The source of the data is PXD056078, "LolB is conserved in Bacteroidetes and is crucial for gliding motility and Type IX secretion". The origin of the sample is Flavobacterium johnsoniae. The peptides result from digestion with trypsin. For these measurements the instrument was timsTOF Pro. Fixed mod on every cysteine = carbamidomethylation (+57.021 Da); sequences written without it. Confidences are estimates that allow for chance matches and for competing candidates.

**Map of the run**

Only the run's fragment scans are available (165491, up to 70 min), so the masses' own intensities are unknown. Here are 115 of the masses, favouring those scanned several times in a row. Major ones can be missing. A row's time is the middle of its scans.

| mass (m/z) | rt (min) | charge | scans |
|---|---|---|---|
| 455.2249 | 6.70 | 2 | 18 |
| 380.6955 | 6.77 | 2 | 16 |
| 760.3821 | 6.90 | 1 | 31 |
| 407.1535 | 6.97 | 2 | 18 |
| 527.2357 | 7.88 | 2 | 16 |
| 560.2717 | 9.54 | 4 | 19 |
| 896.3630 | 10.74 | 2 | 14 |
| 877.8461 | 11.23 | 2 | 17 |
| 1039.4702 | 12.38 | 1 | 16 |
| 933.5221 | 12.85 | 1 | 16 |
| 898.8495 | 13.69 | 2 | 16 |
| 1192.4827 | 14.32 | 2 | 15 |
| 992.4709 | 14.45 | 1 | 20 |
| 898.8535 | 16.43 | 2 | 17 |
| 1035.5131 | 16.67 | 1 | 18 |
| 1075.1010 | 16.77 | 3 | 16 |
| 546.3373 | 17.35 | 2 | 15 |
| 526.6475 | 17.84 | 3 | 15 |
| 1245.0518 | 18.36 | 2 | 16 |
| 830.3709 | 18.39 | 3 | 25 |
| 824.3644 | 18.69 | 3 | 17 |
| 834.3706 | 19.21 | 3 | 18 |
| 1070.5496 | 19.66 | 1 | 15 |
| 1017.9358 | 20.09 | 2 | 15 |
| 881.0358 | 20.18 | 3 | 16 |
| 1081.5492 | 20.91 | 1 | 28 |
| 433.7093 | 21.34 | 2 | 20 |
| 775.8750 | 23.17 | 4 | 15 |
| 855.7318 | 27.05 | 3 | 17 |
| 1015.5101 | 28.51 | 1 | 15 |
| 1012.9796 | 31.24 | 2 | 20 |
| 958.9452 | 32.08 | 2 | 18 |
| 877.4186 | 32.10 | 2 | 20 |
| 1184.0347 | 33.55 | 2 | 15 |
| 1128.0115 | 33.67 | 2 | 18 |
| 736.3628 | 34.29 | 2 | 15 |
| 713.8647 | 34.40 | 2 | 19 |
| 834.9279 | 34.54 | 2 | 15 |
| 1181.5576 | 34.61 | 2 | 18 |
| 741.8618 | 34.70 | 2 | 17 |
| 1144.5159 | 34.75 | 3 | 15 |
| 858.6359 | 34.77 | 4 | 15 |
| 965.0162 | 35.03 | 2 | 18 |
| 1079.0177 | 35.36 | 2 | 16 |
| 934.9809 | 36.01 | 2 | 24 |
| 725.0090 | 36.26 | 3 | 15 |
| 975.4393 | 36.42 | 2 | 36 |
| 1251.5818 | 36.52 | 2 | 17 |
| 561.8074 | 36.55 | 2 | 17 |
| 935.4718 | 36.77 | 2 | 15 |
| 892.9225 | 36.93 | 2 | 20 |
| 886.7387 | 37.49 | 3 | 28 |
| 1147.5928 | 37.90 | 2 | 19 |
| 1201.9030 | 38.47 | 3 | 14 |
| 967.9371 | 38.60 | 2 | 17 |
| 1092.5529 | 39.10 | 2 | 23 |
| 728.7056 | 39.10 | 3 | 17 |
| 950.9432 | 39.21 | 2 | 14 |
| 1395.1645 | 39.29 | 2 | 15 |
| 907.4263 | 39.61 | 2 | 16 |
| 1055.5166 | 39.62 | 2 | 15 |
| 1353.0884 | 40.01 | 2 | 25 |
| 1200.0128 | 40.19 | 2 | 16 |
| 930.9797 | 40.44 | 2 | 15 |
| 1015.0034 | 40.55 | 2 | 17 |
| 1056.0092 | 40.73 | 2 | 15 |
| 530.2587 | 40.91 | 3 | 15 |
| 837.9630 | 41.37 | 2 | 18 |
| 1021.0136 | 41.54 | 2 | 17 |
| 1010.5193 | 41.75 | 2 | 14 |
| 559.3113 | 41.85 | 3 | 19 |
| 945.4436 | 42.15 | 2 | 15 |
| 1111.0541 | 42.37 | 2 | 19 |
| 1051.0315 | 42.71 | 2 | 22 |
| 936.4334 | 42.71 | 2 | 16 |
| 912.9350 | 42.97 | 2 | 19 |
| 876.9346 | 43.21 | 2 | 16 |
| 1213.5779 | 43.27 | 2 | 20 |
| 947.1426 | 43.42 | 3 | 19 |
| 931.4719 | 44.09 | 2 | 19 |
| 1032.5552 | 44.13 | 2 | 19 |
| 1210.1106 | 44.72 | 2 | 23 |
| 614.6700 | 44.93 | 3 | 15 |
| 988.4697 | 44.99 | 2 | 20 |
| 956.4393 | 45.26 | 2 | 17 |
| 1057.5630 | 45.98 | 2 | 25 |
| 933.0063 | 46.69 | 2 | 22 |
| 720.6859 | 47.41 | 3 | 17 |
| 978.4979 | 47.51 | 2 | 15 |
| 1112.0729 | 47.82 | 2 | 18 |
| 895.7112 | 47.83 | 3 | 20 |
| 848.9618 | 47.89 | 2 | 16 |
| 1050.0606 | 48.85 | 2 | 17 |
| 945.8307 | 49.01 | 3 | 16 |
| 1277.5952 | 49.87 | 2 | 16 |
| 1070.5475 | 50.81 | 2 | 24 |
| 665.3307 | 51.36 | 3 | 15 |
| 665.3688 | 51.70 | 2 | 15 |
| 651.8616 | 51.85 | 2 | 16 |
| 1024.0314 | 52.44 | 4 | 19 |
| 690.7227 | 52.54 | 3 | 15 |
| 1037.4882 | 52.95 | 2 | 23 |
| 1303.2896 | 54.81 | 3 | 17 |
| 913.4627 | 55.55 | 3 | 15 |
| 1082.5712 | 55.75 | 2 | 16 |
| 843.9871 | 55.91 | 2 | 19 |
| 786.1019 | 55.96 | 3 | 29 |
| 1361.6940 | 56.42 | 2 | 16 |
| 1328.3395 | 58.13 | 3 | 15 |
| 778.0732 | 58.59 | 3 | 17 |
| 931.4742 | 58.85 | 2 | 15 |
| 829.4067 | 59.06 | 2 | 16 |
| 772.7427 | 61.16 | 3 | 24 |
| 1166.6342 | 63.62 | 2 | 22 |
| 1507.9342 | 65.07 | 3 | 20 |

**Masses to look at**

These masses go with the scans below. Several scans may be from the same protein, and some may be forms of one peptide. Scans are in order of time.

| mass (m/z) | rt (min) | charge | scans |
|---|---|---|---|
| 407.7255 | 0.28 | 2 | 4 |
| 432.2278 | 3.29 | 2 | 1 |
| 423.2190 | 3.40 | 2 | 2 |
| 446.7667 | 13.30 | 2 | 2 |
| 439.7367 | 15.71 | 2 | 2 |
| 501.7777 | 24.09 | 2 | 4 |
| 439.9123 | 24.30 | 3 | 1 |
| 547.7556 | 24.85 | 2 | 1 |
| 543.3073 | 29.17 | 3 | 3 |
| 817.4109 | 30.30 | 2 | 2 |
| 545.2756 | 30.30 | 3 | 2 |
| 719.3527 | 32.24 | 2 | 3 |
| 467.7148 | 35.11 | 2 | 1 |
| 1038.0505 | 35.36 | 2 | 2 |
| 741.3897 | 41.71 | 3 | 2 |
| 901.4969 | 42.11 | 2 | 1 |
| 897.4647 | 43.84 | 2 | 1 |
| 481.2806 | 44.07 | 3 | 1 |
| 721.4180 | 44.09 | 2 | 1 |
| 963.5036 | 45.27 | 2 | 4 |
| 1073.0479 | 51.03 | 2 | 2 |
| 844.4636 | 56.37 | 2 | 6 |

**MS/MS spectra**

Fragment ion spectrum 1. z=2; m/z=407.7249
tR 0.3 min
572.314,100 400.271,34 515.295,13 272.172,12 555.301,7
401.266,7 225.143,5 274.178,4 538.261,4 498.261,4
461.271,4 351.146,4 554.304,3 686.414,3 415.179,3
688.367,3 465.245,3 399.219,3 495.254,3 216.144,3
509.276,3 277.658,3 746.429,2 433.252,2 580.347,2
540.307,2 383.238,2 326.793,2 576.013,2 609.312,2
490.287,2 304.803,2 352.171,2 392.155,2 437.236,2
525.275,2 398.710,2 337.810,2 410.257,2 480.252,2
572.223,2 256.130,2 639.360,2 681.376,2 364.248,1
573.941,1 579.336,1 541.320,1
Ions assigned:
| m/z | ion |
|---|---|
| 272.172 | y2 |
| 400.271 | y3 |
| 515.295 | y4 |
| 572.314 | y5 |
| 415.179 | b4 |
| 383.238 | y3-NH3 |
| 498.261 | y4-NH3 |
| 554.304 | y5-H2O |
| 277.658 | y5-H2O^2 |
| 525.275 | b5-H2O |
| 399.219 | precursor-NH3^2 |
Interpretation: EIGDKPR
Confidence in the match: 99%
Other possibilities: none close

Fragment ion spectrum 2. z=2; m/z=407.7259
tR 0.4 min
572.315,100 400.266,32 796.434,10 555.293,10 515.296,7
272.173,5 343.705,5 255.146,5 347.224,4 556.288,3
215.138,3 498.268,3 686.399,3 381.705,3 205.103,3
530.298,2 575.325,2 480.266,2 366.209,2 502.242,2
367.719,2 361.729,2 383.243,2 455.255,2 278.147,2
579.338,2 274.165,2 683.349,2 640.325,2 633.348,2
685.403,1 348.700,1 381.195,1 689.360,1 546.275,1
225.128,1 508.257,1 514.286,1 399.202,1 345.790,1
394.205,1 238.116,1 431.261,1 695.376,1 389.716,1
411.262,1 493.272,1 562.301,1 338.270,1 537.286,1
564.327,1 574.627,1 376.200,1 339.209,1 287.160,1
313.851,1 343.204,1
Same precursor as scan 1 and at about the same time. Shared peaks include scan 1's y2, y3, y4 and y5.
Ions assigned:
| m/z | ion |
|---|---|
| 272.173 | y2 |
| 400.266 | y3 |
| 515.296 | y4 |
| 572.315 | y5 |
| 685.403 | y6 |
| 343.204 | y6^2 |
| 640.325 | b6 |
| 255.146 | y2-NH3 |
| 383.243 | y3-NH3 |
| 498.268 | y4-NH3 |
| 555.293 | y5-NH3 |
| 278.147 | y5-NH3^2 |
| 215.138 | a2 |
Interpretation: EIGDKPR
Confidence in the match: 99%
Other possibilities: none close

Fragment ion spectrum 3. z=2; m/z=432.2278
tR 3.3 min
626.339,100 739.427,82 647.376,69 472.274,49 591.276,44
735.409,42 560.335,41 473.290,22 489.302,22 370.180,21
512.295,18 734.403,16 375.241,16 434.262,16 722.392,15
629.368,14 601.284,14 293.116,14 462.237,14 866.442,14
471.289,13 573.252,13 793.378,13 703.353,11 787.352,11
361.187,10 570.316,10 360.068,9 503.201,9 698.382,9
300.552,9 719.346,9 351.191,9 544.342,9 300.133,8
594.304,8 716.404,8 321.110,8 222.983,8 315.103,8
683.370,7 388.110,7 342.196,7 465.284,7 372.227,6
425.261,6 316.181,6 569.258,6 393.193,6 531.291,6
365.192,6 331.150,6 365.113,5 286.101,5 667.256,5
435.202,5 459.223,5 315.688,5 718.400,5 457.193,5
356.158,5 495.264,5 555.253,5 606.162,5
Ions assigned:
| m/z | ion |
|---|---|
| 489.302 | y4 |
| 560.335 | y5 |
| 647.376 | y6 |
| 734.403 | y7 |
| 503.201 | b5 |
| 471.289 | y4-H2O |
| 472.274 | y4-NH3 |
| 629.368 | y6-H2O |
| 716.404 | y7-H2O |
| 286.101 | b3-H2O |
Interpretation: ESSAQTIK
Confidence in the match: 99%
Other possibilities: none close

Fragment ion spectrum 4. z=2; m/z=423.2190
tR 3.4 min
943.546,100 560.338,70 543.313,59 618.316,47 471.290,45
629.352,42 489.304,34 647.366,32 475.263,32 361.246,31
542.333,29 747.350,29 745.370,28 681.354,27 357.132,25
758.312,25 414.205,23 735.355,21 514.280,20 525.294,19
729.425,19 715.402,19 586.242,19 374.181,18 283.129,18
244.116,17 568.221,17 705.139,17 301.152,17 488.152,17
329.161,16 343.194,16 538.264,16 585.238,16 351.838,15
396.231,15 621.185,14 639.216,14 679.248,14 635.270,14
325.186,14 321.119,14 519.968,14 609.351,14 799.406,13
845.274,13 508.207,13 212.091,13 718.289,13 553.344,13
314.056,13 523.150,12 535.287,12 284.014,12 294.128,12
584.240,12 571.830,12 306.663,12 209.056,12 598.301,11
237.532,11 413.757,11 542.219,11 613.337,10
Ions assigned:
| m/z | ion |
|---|---|
| 361.246 | y3 |
| 489.304 | y4 |
| 560.338 | y5 |
| 629.352 | y6 |
| 586.242 | b6 |
| 471.290 | y4-H2O |
| 542.333 | y5-H2O |
| 543.313 | y5-NH3 |
| 301.152 | int AQT |
| 325.186 | int QTI-H2O |
| 343.194 | int QTI |
Interpretation: ESS(-18.01)AQTIK
Confidence in the match: 35%
Other possibilities: ES(-18.01)SAQTIK (35%); E(-18.01)SSAQTIK (20%)

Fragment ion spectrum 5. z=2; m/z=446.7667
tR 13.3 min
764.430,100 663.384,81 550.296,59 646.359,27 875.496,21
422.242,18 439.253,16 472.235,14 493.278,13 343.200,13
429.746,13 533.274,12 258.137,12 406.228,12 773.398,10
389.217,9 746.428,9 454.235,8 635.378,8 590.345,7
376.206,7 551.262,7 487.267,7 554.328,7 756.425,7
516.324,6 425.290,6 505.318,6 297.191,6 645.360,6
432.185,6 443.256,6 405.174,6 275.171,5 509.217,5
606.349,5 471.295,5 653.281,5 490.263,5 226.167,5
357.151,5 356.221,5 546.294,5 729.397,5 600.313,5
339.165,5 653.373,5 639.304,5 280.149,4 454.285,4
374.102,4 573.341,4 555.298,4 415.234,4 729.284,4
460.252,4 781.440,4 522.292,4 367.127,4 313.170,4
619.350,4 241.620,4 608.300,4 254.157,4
Ions assigned:
| m/z | ion |
|---|---|
| 275.171 | y2 |
| 422.242 | y3 |
| 493.278 | y4 |
| 550.296 | y5 |
| 663.384 | y6 |
| 764.430 | y7 |
| 471.295 | b5 |
| 746.428 | b7 |
| 533.274 | y5-NH3 |
| 646.359 | y6-NH3 |
| 729.397 | b7-NH3 |
| 343.200 | int TIGA |
| 389.217 | int IGAF |
Interpretation: KTIGAFQK
Confidence in the match: 99%
Other possibilities: none close

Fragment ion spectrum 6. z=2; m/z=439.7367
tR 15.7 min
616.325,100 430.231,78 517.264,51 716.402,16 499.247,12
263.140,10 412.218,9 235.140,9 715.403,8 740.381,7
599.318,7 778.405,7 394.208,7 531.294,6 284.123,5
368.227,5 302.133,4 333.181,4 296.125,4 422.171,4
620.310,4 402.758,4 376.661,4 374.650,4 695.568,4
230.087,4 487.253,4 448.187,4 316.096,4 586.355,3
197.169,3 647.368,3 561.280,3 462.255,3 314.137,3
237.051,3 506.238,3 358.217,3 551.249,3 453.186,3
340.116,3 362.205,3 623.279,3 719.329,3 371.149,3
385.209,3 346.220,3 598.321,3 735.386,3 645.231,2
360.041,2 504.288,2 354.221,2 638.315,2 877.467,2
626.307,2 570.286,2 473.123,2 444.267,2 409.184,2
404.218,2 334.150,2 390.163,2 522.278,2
Ions assigned:
| m/z | ion |
|---|---|
| 333.181 | y3 |
| 430.231 | y4 |
| 517.264 | y5 |
| 616.325 | y6 |
| 715.403 | y7 |
| 263.140 | b2 |
| 362.205 | b3 |
| 412.218 | y4-H2O |
| 499.247 | y5-H2O |
| 598.321 | y6-H2O |
| 235.140 | a2 |
| 284.123 | int PEG |
| 296.125 | int SPE-H2O |
| 314.137 | int SPE |
Interpretation: YVVSPEGK
Confidence in the match: 99%
Other possibilities: none close

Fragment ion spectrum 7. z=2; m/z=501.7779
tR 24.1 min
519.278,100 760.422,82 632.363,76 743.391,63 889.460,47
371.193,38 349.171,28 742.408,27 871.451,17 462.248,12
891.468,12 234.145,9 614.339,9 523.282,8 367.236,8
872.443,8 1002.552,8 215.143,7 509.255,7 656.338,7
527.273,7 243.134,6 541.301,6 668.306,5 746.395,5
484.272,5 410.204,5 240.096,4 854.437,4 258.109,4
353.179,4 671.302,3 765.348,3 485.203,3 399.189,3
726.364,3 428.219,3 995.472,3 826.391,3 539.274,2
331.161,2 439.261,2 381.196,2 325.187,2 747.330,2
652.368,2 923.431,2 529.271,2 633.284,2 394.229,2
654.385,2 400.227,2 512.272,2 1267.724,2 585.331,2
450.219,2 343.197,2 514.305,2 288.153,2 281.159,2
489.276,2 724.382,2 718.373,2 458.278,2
Ions assigned:
| m/z | ion |
|---|---|
| 234.145 | y2 |
| 349.171 | y3 |
| 462.248 | y4 |
| 519.278 | y5 |
| 632.363 | y6 |
| 760.422 | y7 |
| 889.460 | y8 |
| 243.134 | b2 |
| 371.193 | b3 |
| 484.272 | b4 |
| 541.301 | b5 |
| 654.385 | b6 |
| 331.161 | y3-H2O |
| 742.408 | y7-H2O |
| 743.391 | y7-NH3 |
| 871.451 | y8-H2O |
| 872.443 | y8-NH3 |
| 353.179 | b3-H2O |
| 523.282 | b5-H2O |
| 215.143 | a2 |
| 343.197 | a3 |
| 1002.552 | precursor |
| 240.096 | int EQ-H2O |
| 258.109 | int EQ |
Interpretation: LEQLGIDSK
Confidence in the match: 99%
Other possibilities: none close

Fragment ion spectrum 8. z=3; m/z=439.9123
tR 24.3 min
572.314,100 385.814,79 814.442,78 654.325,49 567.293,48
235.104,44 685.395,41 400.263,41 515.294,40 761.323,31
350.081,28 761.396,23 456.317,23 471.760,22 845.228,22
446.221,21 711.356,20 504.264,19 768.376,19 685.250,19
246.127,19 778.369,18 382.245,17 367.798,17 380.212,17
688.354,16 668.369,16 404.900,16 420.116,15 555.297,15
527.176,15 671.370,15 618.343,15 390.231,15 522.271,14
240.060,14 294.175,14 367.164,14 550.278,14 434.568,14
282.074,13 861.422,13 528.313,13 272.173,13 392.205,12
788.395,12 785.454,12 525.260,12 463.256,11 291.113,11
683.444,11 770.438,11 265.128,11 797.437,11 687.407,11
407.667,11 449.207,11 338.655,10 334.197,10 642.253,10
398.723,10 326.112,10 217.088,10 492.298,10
Compared with scan 2, the neutral mass is about 503.28 Da heavier. Recurring here: scan 2's y2, y3, y4, y5 and y6.
Ions assigned:
| m/z | ion |
|---|---|
| 272.173 | y2 |
| 400.263 | y3 |
| 515.294 | y4 |
| 572.314 | y5 |
| 685.395 | y6 |
| 814.442 | y7 |
| 528.313 | y9^2 |
| 555.297 | y5-NH3 |
| 668.369 | y6-NH3 |
| 334.197 | y6-H2O^2 |
| 398.723 | y7-H2O^2 |
| 463.256 | y8-NH3^2 |
| 235.104 | a2 |
Interpretation: DFIKEIGDKPR
Confidence in the match: 99%
Other possibilities: none close

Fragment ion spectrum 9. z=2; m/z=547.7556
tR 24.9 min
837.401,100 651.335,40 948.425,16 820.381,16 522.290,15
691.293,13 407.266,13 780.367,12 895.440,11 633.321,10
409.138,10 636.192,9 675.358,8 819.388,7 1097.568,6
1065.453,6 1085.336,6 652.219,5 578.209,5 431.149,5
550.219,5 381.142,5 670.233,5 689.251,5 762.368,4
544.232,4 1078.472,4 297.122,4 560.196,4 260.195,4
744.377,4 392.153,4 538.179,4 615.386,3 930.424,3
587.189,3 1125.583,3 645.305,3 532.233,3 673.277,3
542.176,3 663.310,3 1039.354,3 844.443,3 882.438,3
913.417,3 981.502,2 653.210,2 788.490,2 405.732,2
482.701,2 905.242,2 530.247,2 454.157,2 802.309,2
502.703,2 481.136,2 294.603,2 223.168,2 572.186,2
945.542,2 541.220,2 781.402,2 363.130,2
Ions assigned:
| m/z | ion |
|---|---|
| 260.195 | y2 |
| 407.266 | y3 |
| 522.290 | y4 |
| 651.335 | y5 |
| 780.367 | y6 |
| 837.401 | y7 |
| 633.321 | y5-H2O |
| 762.368 | y6-H2O |
| 819.388 | y7-H2O |
| 820.381 | y7-NH3 |
| 948.425 | y8-NH3 |
| 297.122 | b3-H2O |
| 670.233 | b6-H2O |
Interpretation: EQGEEDFLK
Confidence in the match: 99%
Other possibilities: none close

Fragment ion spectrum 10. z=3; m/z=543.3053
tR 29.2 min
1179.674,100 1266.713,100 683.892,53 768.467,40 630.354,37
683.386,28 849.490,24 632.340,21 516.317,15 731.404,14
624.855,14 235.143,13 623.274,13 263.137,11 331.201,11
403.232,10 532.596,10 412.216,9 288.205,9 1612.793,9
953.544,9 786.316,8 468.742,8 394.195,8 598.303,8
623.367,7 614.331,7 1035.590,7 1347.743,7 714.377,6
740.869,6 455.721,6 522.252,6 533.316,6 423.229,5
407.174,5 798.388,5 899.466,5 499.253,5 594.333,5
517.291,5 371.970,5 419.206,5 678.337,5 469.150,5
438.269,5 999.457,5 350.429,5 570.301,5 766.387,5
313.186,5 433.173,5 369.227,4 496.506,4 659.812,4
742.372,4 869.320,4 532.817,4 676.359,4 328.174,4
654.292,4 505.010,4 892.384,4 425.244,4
Compared with scan 6, this peptide measures about 749.44 Da heavier. Recurring here: scan 6's b2. Moved by the same mass: scan 6's y4 to 1179.674 (y12 here), y5 to 1266.713 (y13 here).
Ions assigned:
| m/z | ion |
|---|---|
| 331.201 | y3 |
| 768.467 | y8 |
| 1179.674 | y12 |
| 1266.713 | y13 |
| 683.386 | y14^2 |
| 263.137 | b2 |
| 313.186 | y3-H2O |
| 532.817 | y11-H2O^2 |
| 624.855 | y13-H2O^2 |
| 1347.743 | y14-H2O |
| 235.143 | a2 |
| 438.269 | int PLGGL |
Interpretation: YVVSPEGKPLGGLPSK
Confidence in the match: 90%
Other possibilities: none close

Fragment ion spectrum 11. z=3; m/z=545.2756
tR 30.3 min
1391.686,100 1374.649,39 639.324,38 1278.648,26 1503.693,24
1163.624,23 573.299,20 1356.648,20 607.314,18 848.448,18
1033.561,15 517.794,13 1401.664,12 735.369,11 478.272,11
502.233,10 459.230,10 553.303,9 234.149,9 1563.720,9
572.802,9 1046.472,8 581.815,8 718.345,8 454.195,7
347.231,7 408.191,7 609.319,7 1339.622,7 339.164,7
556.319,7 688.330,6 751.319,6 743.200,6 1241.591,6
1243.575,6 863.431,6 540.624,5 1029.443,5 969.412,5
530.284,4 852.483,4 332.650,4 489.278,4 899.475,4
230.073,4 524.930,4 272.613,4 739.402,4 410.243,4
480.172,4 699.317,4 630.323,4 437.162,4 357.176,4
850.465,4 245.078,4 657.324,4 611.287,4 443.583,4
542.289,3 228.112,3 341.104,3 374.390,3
Ions assigned:
| m/z | ion |
|---|---|
| 234.149 | y2 |
| 347.231 | y3 |
| 478.272 | y4 |
| 607.314 | y5 |
| 735.369 | y6 |
| 848.448 | y7 |
| 1033.561 | y9 |
| 581.815 | y10^2 |
| 639.324 | y11^2 |
| 1391.686 | y12 |
| 357.176 | b3 |
| 718.345 | y6-NH3 |
| 572.802 | y10-H2O^2 |
| 573.299 | y10-NH3^2 |
| 630.323 | y11-H2O^2 |
| 1374.649 | y12-NH3 |
| 339.164 | b3-H2O |
| 454.195 | b4-H2O |
| 245.078 | int DE |
| 502.233 | int IQEM |
Interpretation: ELNDEGKIQEMISK
Confidence in the match: 99%
Other possibilities: none close

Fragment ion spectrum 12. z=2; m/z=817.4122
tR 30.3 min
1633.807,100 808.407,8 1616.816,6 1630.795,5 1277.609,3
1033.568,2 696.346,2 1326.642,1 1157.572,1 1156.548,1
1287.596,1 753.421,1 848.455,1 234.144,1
The same neutral mass as scan 11, in a different charge state and at about the same time. The peaks in common include that scan's y2, y7 and y9.
Ions assigned:
| m/z | ion |
|---|---|
| 234.144 | y2 |
| 848.455 | y7 |
| 1033.568 | y9 |
| 696.346 | y12^2 |
| 1156.548 | b10 |
| 1287.596 | b11 |
| 808.407 | precursor-H2O^2 |
| 1633.807 | precursor |
Interpretation: ELNDEGKIQEMISK
Confidence in the match: 90%
Other possibilities: none close

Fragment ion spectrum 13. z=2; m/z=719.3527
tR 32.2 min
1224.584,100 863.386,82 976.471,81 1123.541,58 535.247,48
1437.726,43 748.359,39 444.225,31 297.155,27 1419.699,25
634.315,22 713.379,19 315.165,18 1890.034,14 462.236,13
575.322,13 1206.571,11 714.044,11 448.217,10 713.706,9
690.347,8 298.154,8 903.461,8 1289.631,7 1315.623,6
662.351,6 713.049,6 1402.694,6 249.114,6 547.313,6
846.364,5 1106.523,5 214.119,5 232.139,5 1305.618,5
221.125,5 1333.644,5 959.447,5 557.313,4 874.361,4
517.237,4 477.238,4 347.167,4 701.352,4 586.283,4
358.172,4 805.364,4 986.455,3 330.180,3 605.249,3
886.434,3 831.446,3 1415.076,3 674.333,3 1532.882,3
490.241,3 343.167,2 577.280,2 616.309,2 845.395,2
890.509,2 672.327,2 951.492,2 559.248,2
Ions assigned:
| m/z | ion |
|---|---|
| 232.139 | y2 |
| 347.167 | y3 |
| 448.217 | y4 |
| 535.247 | y5 |
| 634.315 | y6 |
| 748.359 | y7 |
| 863.386 | y8 |
| 976.471 | y9 |
| 1123.541 | y10 |
| 1224.584 | y11 |
| 214.119 | b2 |
| 315.165 | b3 |
| 462.236 | b4 |
| 575.322 | b5 |
| 690.347 | b6 |
| 903.461 | b8 |
| 1206.571 | b11 |
| 517.237 | y5-H2O |
| 616.309 | y6-H2O |
| 846.364 | y8-NH3 |
| 959.447 | y9-NH3 |
| 1106.523 | y10-NH3 |
| 297.155 | b3-H2O |
| 444.225 | b4-H2O |
| 557.313 | b5-H2O |
| 672.327 | b6-H2O |
| 886.434 | b8-NH3 |
| 662.351 | a6 |
| 477.238 | int TFID |
Interpretation: NVTFIDNVSTDGR
Confidence in the match: 99%
Other possibilities: none close

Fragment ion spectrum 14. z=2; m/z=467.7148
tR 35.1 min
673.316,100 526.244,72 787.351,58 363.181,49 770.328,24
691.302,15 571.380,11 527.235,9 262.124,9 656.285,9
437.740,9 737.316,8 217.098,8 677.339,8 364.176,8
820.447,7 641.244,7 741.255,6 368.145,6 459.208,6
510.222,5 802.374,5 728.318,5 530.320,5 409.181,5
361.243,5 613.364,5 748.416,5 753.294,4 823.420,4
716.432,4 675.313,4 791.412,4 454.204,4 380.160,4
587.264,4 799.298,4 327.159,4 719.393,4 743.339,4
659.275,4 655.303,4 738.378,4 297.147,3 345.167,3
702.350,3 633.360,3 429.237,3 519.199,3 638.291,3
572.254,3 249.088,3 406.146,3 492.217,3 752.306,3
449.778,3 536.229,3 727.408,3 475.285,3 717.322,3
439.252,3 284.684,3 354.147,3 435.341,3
Ions assigned:
| m/z | ion |
|---|---|
| 363.181 | y3 |
| 526.244 | y4 |
| 673.316 | y5 |
| 787.351 | y6 |
| 409.181 | b3 |
| 572.254 | b4 |
| 656.285 | y5-NH3 |
| 770.328 | y6-NH3 |
| 459.208 | precursor-NH3^2 |
Interpretation: FNFYGMR
Confidence in the match: 99%
Other possibilities: none close

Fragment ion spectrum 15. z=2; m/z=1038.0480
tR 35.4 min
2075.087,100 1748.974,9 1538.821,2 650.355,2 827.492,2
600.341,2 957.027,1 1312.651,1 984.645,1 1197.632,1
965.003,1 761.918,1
Ions assigned:
| m/z | ion |
|---|---|
| 600.341 | y5 |
| 1197.632 | y11 |
| 1312.651 | y12 |
| 1538.821 | y14 |
| 1748.974 | y16 |
| 650.355 | b5 |
| 965.003 | b17^2 |
| 2075.087 | precursor |
Interpretation: YYPIIIDGQNANIERPAK
Confidence in the match: 90%
Other possibilities: none close

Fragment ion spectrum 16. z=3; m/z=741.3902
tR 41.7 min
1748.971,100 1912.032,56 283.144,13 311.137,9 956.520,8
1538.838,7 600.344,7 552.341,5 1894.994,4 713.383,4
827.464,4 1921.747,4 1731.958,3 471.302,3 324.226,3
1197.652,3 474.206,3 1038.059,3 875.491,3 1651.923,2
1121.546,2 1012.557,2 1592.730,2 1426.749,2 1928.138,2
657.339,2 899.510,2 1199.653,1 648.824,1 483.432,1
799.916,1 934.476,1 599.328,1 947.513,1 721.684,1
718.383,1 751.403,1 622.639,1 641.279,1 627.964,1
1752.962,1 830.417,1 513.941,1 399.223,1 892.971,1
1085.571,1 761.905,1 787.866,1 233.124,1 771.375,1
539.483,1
Relative to scan 15, this peptide measures about 147.07 Da heavier. Shared peaks include scan 15's y5, y11, y14 and y16.
Ions assigned:
| m/z | ion |
|---|---|
| 471.302 | y4 |
| 600.344 | y5 |
| 827.464 | y7 |
| 1012.557 | y9 |
| 1197.652 | y11 |
| 599.328 | y11^2 |
| 713.383 | y13^2 |
| 1538.838 | y14 |
| 1651.923 | y15 |
| 1748.971 | y16 |
| 1912.032 | y17 |
| 956.520 | y17^2 |
| 1038.059 | y18^2 |
| 311.137 | b2 |
| 474.206 | b3 |
| 1731.958 | y16-NH3 |
| 1894.994 | y17-NH3 |
| 947.513 | y17-H2O^2 |
| 283.144 | a2 |
| 399.223 | int IIDG |
| 552.341 | int PIIID |
Interpretation: FYYPIIIDGQNANIERPAK
Confidence in the match: 99%
Other possibilities: none close

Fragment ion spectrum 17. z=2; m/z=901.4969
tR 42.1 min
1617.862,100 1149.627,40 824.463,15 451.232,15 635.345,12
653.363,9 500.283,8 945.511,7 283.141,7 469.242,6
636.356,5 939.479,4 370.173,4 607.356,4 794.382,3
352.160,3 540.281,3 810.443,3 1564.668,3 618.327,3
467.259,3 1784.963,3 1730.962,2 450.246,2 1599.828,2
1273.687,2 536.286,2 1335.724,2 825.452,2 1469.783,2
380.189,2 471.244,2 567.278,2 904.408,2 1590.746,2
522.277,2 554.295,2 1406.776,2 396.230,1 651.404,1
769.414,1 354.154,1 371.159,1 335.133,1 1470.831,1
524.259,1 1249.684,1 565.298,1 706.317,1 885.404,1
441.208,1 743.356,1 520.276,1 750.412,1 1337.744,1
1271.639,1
Ions assigned:
| m/z | ion |
|---|---|
| 500.283 | y4 |
| 824.463 | y7 |
| 939.479 | y8 |
| 1149.627 | y10 |
| 1335.724 | y12 |
| 1406.776 | y13 |
| 1617.862 | y15 |
| 1730.962 | y16 |
| 396.230 | b4 |
| 467.259 | b5 |
| 554.295 | b6 |
| 653.363 | b7 |
| 750.412 | b8 |
| 1599.828 | y15-H2O |
| 536.286 | b6-H2O |
| 635.345 | b7-H2O |
| 283.141 | int PNA |
| 370.173 | int PNAS |
| 469.242 | int PNASV |
Interpretation: AIPNASVPIDPNLPRVE
Confidence in the match: 99%
Other possibilities: none close

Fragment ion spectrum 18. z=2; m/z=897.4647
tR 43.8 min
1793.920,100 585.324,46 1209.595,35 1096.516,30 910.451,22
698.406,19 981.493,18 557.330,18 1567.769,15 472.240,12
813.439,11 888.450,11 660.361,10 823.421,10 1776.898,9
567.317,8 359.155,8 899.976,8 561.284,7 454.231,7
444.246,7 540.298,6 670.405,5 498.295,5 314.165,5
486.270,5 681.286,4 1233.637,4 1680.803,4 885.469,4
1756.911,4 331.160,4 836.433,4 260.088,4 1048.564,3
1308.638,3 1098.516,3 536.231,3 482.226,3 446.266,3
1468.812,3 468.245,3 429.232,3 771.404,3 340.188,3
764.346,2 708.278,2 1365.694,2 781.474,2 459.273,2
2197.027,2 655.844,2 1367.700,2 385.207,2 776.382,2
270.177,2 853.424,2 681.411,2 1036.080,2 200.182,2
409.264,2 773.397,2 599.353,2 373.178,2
Ions assigned: -
Interpretation: unidentified

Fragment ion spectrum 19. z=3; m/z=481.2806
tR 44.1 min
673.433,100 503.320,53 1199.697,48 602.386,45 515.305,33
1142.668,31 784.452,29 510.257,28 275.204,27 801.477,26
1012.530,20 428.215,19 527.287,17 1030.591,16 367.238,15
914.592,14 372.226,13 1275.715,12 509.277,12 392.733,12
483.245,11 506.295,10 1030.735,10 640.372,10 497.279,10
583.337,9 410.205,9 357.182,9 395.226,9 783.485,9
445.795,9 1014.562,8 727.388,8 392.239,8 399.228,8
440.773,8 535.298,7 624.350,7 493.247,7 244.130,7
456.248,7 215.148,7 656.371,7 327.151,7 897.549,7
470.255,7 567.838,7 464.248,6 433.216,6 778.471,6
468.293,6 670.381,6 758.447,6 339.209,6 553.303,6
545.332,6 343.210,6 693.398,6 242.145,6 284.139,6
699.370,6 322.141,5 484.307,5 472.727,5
Ions assigned:
| m/z | ion |
|---|---|
| 275.204 | y2 |
| 503.320 | y4 |
| 602.386 | y5 |
| 673.433 | y6 |
| 801.477 | y7 |
| 515.305 | y9^2 |
| 1142.668 | y10 |
| 1199.697 | y11 |
| 372.226 | y3-H2O |
| 783.485 | y7-H2O |
| 784.452 | y7-NH3 |
| 392.239 | y7-H2O^2 |
| 392.733 | y7-NH3^2 |
| 897.549 | y8-NH3 |
| 506.295 | y9-H2O^2 |
| 395.226 | b4-H2O |
| 510.257 | b5-H2O |
| 244.130 | int DK |
| 428.215 | int DLQA |
Interpretation: ELGIDLQAVLDKK
Confidence in the match: 99%
Other possibilities: none close

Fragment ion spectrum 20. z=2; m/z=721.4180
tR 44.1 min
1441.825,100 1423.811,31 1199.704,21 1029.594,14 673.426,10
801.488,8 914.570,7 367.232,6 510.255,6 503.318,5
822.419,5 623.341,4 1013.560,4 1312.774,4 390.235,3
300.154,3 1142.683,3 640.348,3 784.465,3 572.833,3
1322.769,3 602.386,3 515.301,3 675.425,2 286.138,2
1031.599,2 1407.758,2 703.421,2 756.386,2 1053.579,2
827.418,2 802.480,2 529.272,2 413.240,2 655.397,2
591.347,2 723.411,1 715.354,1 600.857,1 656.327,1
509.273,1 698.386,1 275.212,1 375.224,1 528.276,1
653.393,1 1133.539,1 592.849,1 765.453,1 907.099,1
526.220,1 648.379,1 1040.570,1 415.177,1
Same neutral mass as scan 19, at another charge and at about the same time. Shared peaks include that scan's y2, y4, y5, y6, y7, y9^2, y10 and y11.
Ions assigned:
| m/z | ion |
|---|---|
| 275.212 | y2 |
| 390.235 | y3 |
| 503.318 | y4 |
| 602.386 | y5 |
| 673.426 | y6 |
| 801.488 | y7 |
| 914.570 | y8 |
| 1029.594 | y9 |
| 515.301 | y9^2 |
| 1142.683 | y10 |
| 1199.704 | y11 |
| 1312.774 | y12 |
| 300.154 | b3 |
| 413.240 | b4 |
| 528.276 | b5 |
| 784.465 | y7-NH3 |
| 591.347 | y11-H2O^2 |
| 648.379 | y12-NH3^2 |
| 510.255 | b5-H2O |
| 623.341 | b6-H2O |
| 1441.825 | precursor |
| 286.138 | int GID |
Interpretation: ELGIDLQAVLDKK
Confidence in the match: 99%
Other possibilities: none close

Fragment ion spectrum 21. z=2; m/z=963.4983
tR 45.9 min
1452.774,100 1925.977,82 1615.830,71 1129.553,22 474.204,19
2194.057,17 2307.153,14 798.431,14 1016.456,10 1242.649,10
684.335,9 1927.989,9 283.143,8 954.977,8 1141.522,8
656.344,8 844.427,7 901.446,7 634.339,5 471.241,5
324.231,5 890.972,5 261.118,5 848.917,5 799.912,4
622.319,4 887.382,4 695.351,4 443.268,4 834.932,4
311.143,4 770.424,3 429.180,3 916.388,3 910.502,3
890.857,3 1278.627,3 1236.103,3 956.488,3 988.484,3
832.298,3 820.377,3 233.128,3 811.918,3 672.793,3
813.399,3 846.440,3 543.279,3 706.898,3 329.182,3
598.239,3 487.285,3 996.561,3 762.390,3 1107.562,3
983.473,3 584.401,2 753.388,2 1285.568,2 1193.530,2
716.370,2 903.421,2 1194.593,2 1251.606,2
Compared with scan 16, this peptide measures about 296.17 Da lighter. Recurring here: scan 16's b2 and b3. Moved by the same mass: that scan's y14 to 1242.649 (y11 here), y16 to 1452.774 (y13 here), y17 to 1615.830 (y14 here).
Ions assigned:
| m/z | ion |
|---|---|
| 716.370 | y6 |
| 844.427 | y7 |
| 901.446 | y8 |
| 1016.456 | y9 |
| 1129.553 | y10 |
| 1242.649 | y11 |
| 1452.774 | y13 |
| 1615.830 | y14 |
| 311.143 | b2 |
| 474.204 | b3 |
| 684.335 | b5 |
| 910.502 | b7 |
| 799.912 | y14-NH3^2 |
| 283.143 | a2 |
| 656.344 | a5 |
| 954.977 | precursor-NH3^2 |
| 1925.977 | precursor |
Interpretation: FYYPIIIDGQNANIER
Confidence in the match: 99%
Other possibilities: none close

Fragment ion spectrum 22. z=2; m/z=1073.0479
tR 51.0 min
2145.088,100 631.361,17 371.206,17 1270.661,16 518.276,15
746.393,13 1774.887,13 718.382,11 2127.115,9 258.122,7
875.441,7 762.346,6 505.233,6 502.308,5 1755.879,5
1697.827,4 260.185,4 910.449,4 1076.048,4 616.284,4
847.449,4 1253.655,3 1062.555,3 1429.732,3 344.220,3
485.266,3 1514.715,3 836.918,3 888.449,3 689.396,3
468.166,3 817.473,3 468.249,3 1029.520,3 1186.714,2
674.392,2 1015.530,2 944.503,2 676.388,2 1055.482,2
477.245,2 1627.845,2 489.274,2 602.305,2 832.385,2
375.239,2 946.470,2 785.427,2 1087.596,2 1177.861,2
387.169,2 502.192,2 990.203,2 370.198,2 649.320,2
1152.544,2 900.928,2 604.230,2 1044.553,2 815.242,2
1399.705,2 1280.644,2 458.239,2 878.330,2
Ions assigned:
| m/z | ion |
|---|---|
| 502.308 | y4 |
| 718.382 | y6 |
| 946.470 | y8 |
| 1270.661 | y11 |
| 1399.705 | y12 |
| 1514.715 | y13 |
| 1627.845 | y14 |
| 1774.887 | y15 |
| 944.503 | y16^2 |
| 258.122 | b2 |
| 371.206 | b3 |
| 518.276 | b4 |
| 631.361 | b5 |
| 746.393 | b6 |
| 875.441 | b7 |
| 485.266 | y4-NH3 |
| 1253.655 | y11-NH3 |
| 2145.088 | precursor |
| 489.274 | int IFID |
| 505.233 | int FIDE |
Interpretation: AWIFIDEPINEVSEQNIK
Confidence in the match: 99%
Other possibilities: none close

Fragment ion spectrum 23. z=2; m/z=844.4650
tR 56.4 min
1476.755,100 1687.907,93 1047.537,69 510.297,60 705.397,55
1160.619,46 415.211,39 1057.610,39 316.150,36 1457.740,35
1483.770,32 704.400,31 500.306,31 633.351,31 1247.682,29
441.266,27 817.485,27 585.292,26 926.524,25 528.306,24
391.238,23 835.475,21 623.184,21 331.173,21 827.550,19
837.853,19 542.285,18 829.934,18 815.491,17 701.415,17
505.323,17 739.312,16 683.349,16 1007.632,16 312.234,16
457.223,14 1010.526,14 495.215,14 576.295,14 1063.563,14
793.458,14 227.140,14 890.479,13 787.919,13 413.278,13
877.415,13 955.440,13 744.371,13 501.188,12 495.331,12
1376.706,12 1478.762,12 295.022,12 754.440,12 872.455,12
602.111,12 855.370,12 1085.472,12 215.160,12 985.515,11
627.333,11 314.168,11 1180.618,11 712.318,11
Ions assigned:
| m/z | ion |
|---|---|
| 391.238 | y3 |
| 633.351 | y5 |
| 704.400 | y6 |
| 817.485 | y7 |
| 1047.537 | y9 |
| 1160.619 | y10 |
| 1376.706 | y12 |
| 787.919 | y14^2 |
| 312.234 | b3 |
| 441.266 | b4 |
| 528.306 | b5 |
| 227.140 | y2-NH3 |
| 1457.740 | y13-H2O |
| 510.297 | b5-H2O |
| 413.278 | a4 |
| 500.306 | a5 |
| 316.150 | int VES |
Interpretation: IVVESIDDLAEIFPK
Confidence in the match: 99%
Other possibilities: none close

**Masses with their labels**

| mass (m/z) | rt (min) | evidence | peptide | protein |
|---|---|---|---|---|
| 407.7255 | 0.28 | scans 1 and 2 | EIGDKPR | Lipoprotein (A0A1M5H8S4) |
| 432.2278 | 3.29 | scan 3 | ESSAQTIK | Hypothetical lipoprotein (A5FAT9) |
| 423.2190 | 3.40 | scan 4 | ESS(-18.01)AQTIK (site uncertain) | Hypothetical lipoprotein (A5FAT9) |
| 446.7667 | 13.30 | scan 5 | KTIGAFQK | Lipoprotein (A0A1M5H8S4) |
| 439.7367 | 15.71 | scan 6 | YVVSPEGK | Proton-dependent oligopeptide transporter, POT family (A0A1M6QRT1) |
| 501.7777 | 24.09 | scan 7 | LEQLGIDSK | Hypothetical lipoprotein (A5FAT9) |
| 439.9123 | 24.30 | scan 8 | DFIKEIGDKPR | Lipoprotein (A0A1M5H8S4) |
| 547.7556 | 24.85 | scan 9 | EQGEEDFLK | Lipoprotein (A0A1M5H8S4) |
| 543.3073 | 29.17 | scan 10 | YVVSPEGKPLGGLPSK | Proton-dependent oligopeptide transporter, POT family (A0A1M6QRT1) |
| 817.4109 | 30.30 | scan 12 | ELNDEGKIQEMISK | Hypothetical lipoprotein (A5FAT9) |
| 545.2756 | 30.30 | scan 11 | ELNDEGKIQEMISK | Hypothetical lipoprotein (A5FAT9) |
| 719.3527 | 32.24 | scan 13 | NVTFIDNVSTDGR | Hypothetical lipoprotein (A5FAT9) |
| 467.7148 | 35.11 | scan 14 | FNFYGMR | Proton-dependent oligopeptide transporter, POT family (A0A1M6QRT1) |
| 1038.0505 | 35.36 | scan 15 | YYPIIIDGQNANIERPAK | Hypothetical lipoprotein (A5FAT9) |
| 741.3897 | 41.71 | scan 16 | FYYPIIIDGQNANIERPAK | Hypothetical lipoprotein (A5FAT9) |
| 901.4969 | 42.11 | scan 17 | AIPNASVPIDPNLPRVE | Lipoprotein (A0A1M5H8S4) |
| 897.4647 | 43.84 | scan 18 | no label | - |
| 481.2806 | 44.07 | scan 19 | ELGIDLQAVLDKK | Proton-dependent oligopeptide transporter, POT family (A0A1M6QRT1) |
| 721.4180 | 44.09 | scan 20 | ELGIDLQAVLDKK | Proton-dependent oligopeptide transporter, POT family (A0A1M6QRT1) |
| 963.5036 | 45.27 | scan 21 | FYYPIIIDGQNANIER | Hypothetical lipoprotein (A5FAT9) |
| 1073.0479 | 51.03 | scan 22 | AWIFIDEPINEVSEQNIK | Lipoprotein (A0A1M5H8S4) |
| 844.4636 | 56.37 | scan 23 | IVVESIDDLAEIFPK | Hypothetical lipoprotein (A5FAT9) |

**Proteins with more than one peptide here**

- Scans 1, 2, 5, 8, 9, 17 and 22: 6 peptides of Lipoprotein (SAMN05444388_101747, A0A1M5H8S4). These scans cover residues 46-63, 70-88, 171-179 and 186-202 of its 202 residues.
- Scans 3, 4, 7, 11, 12, 13, 15, 16, 21 and 23: 8 peptides of Hypothetical lipoprotein (Fjoh_4673, A5FAT9). These scans cover residues 45-103 and 187-205 of its 229 residues.
- Scans 6, 10, 14, 19 and 20: 4 peptides of Proton-dependent oligopeptide transporter, POT family (SAMN05444388_101521, A0A1M6QRT1). These scans cover residues 26-32, 213-228 and 482-494 of its 558 residues.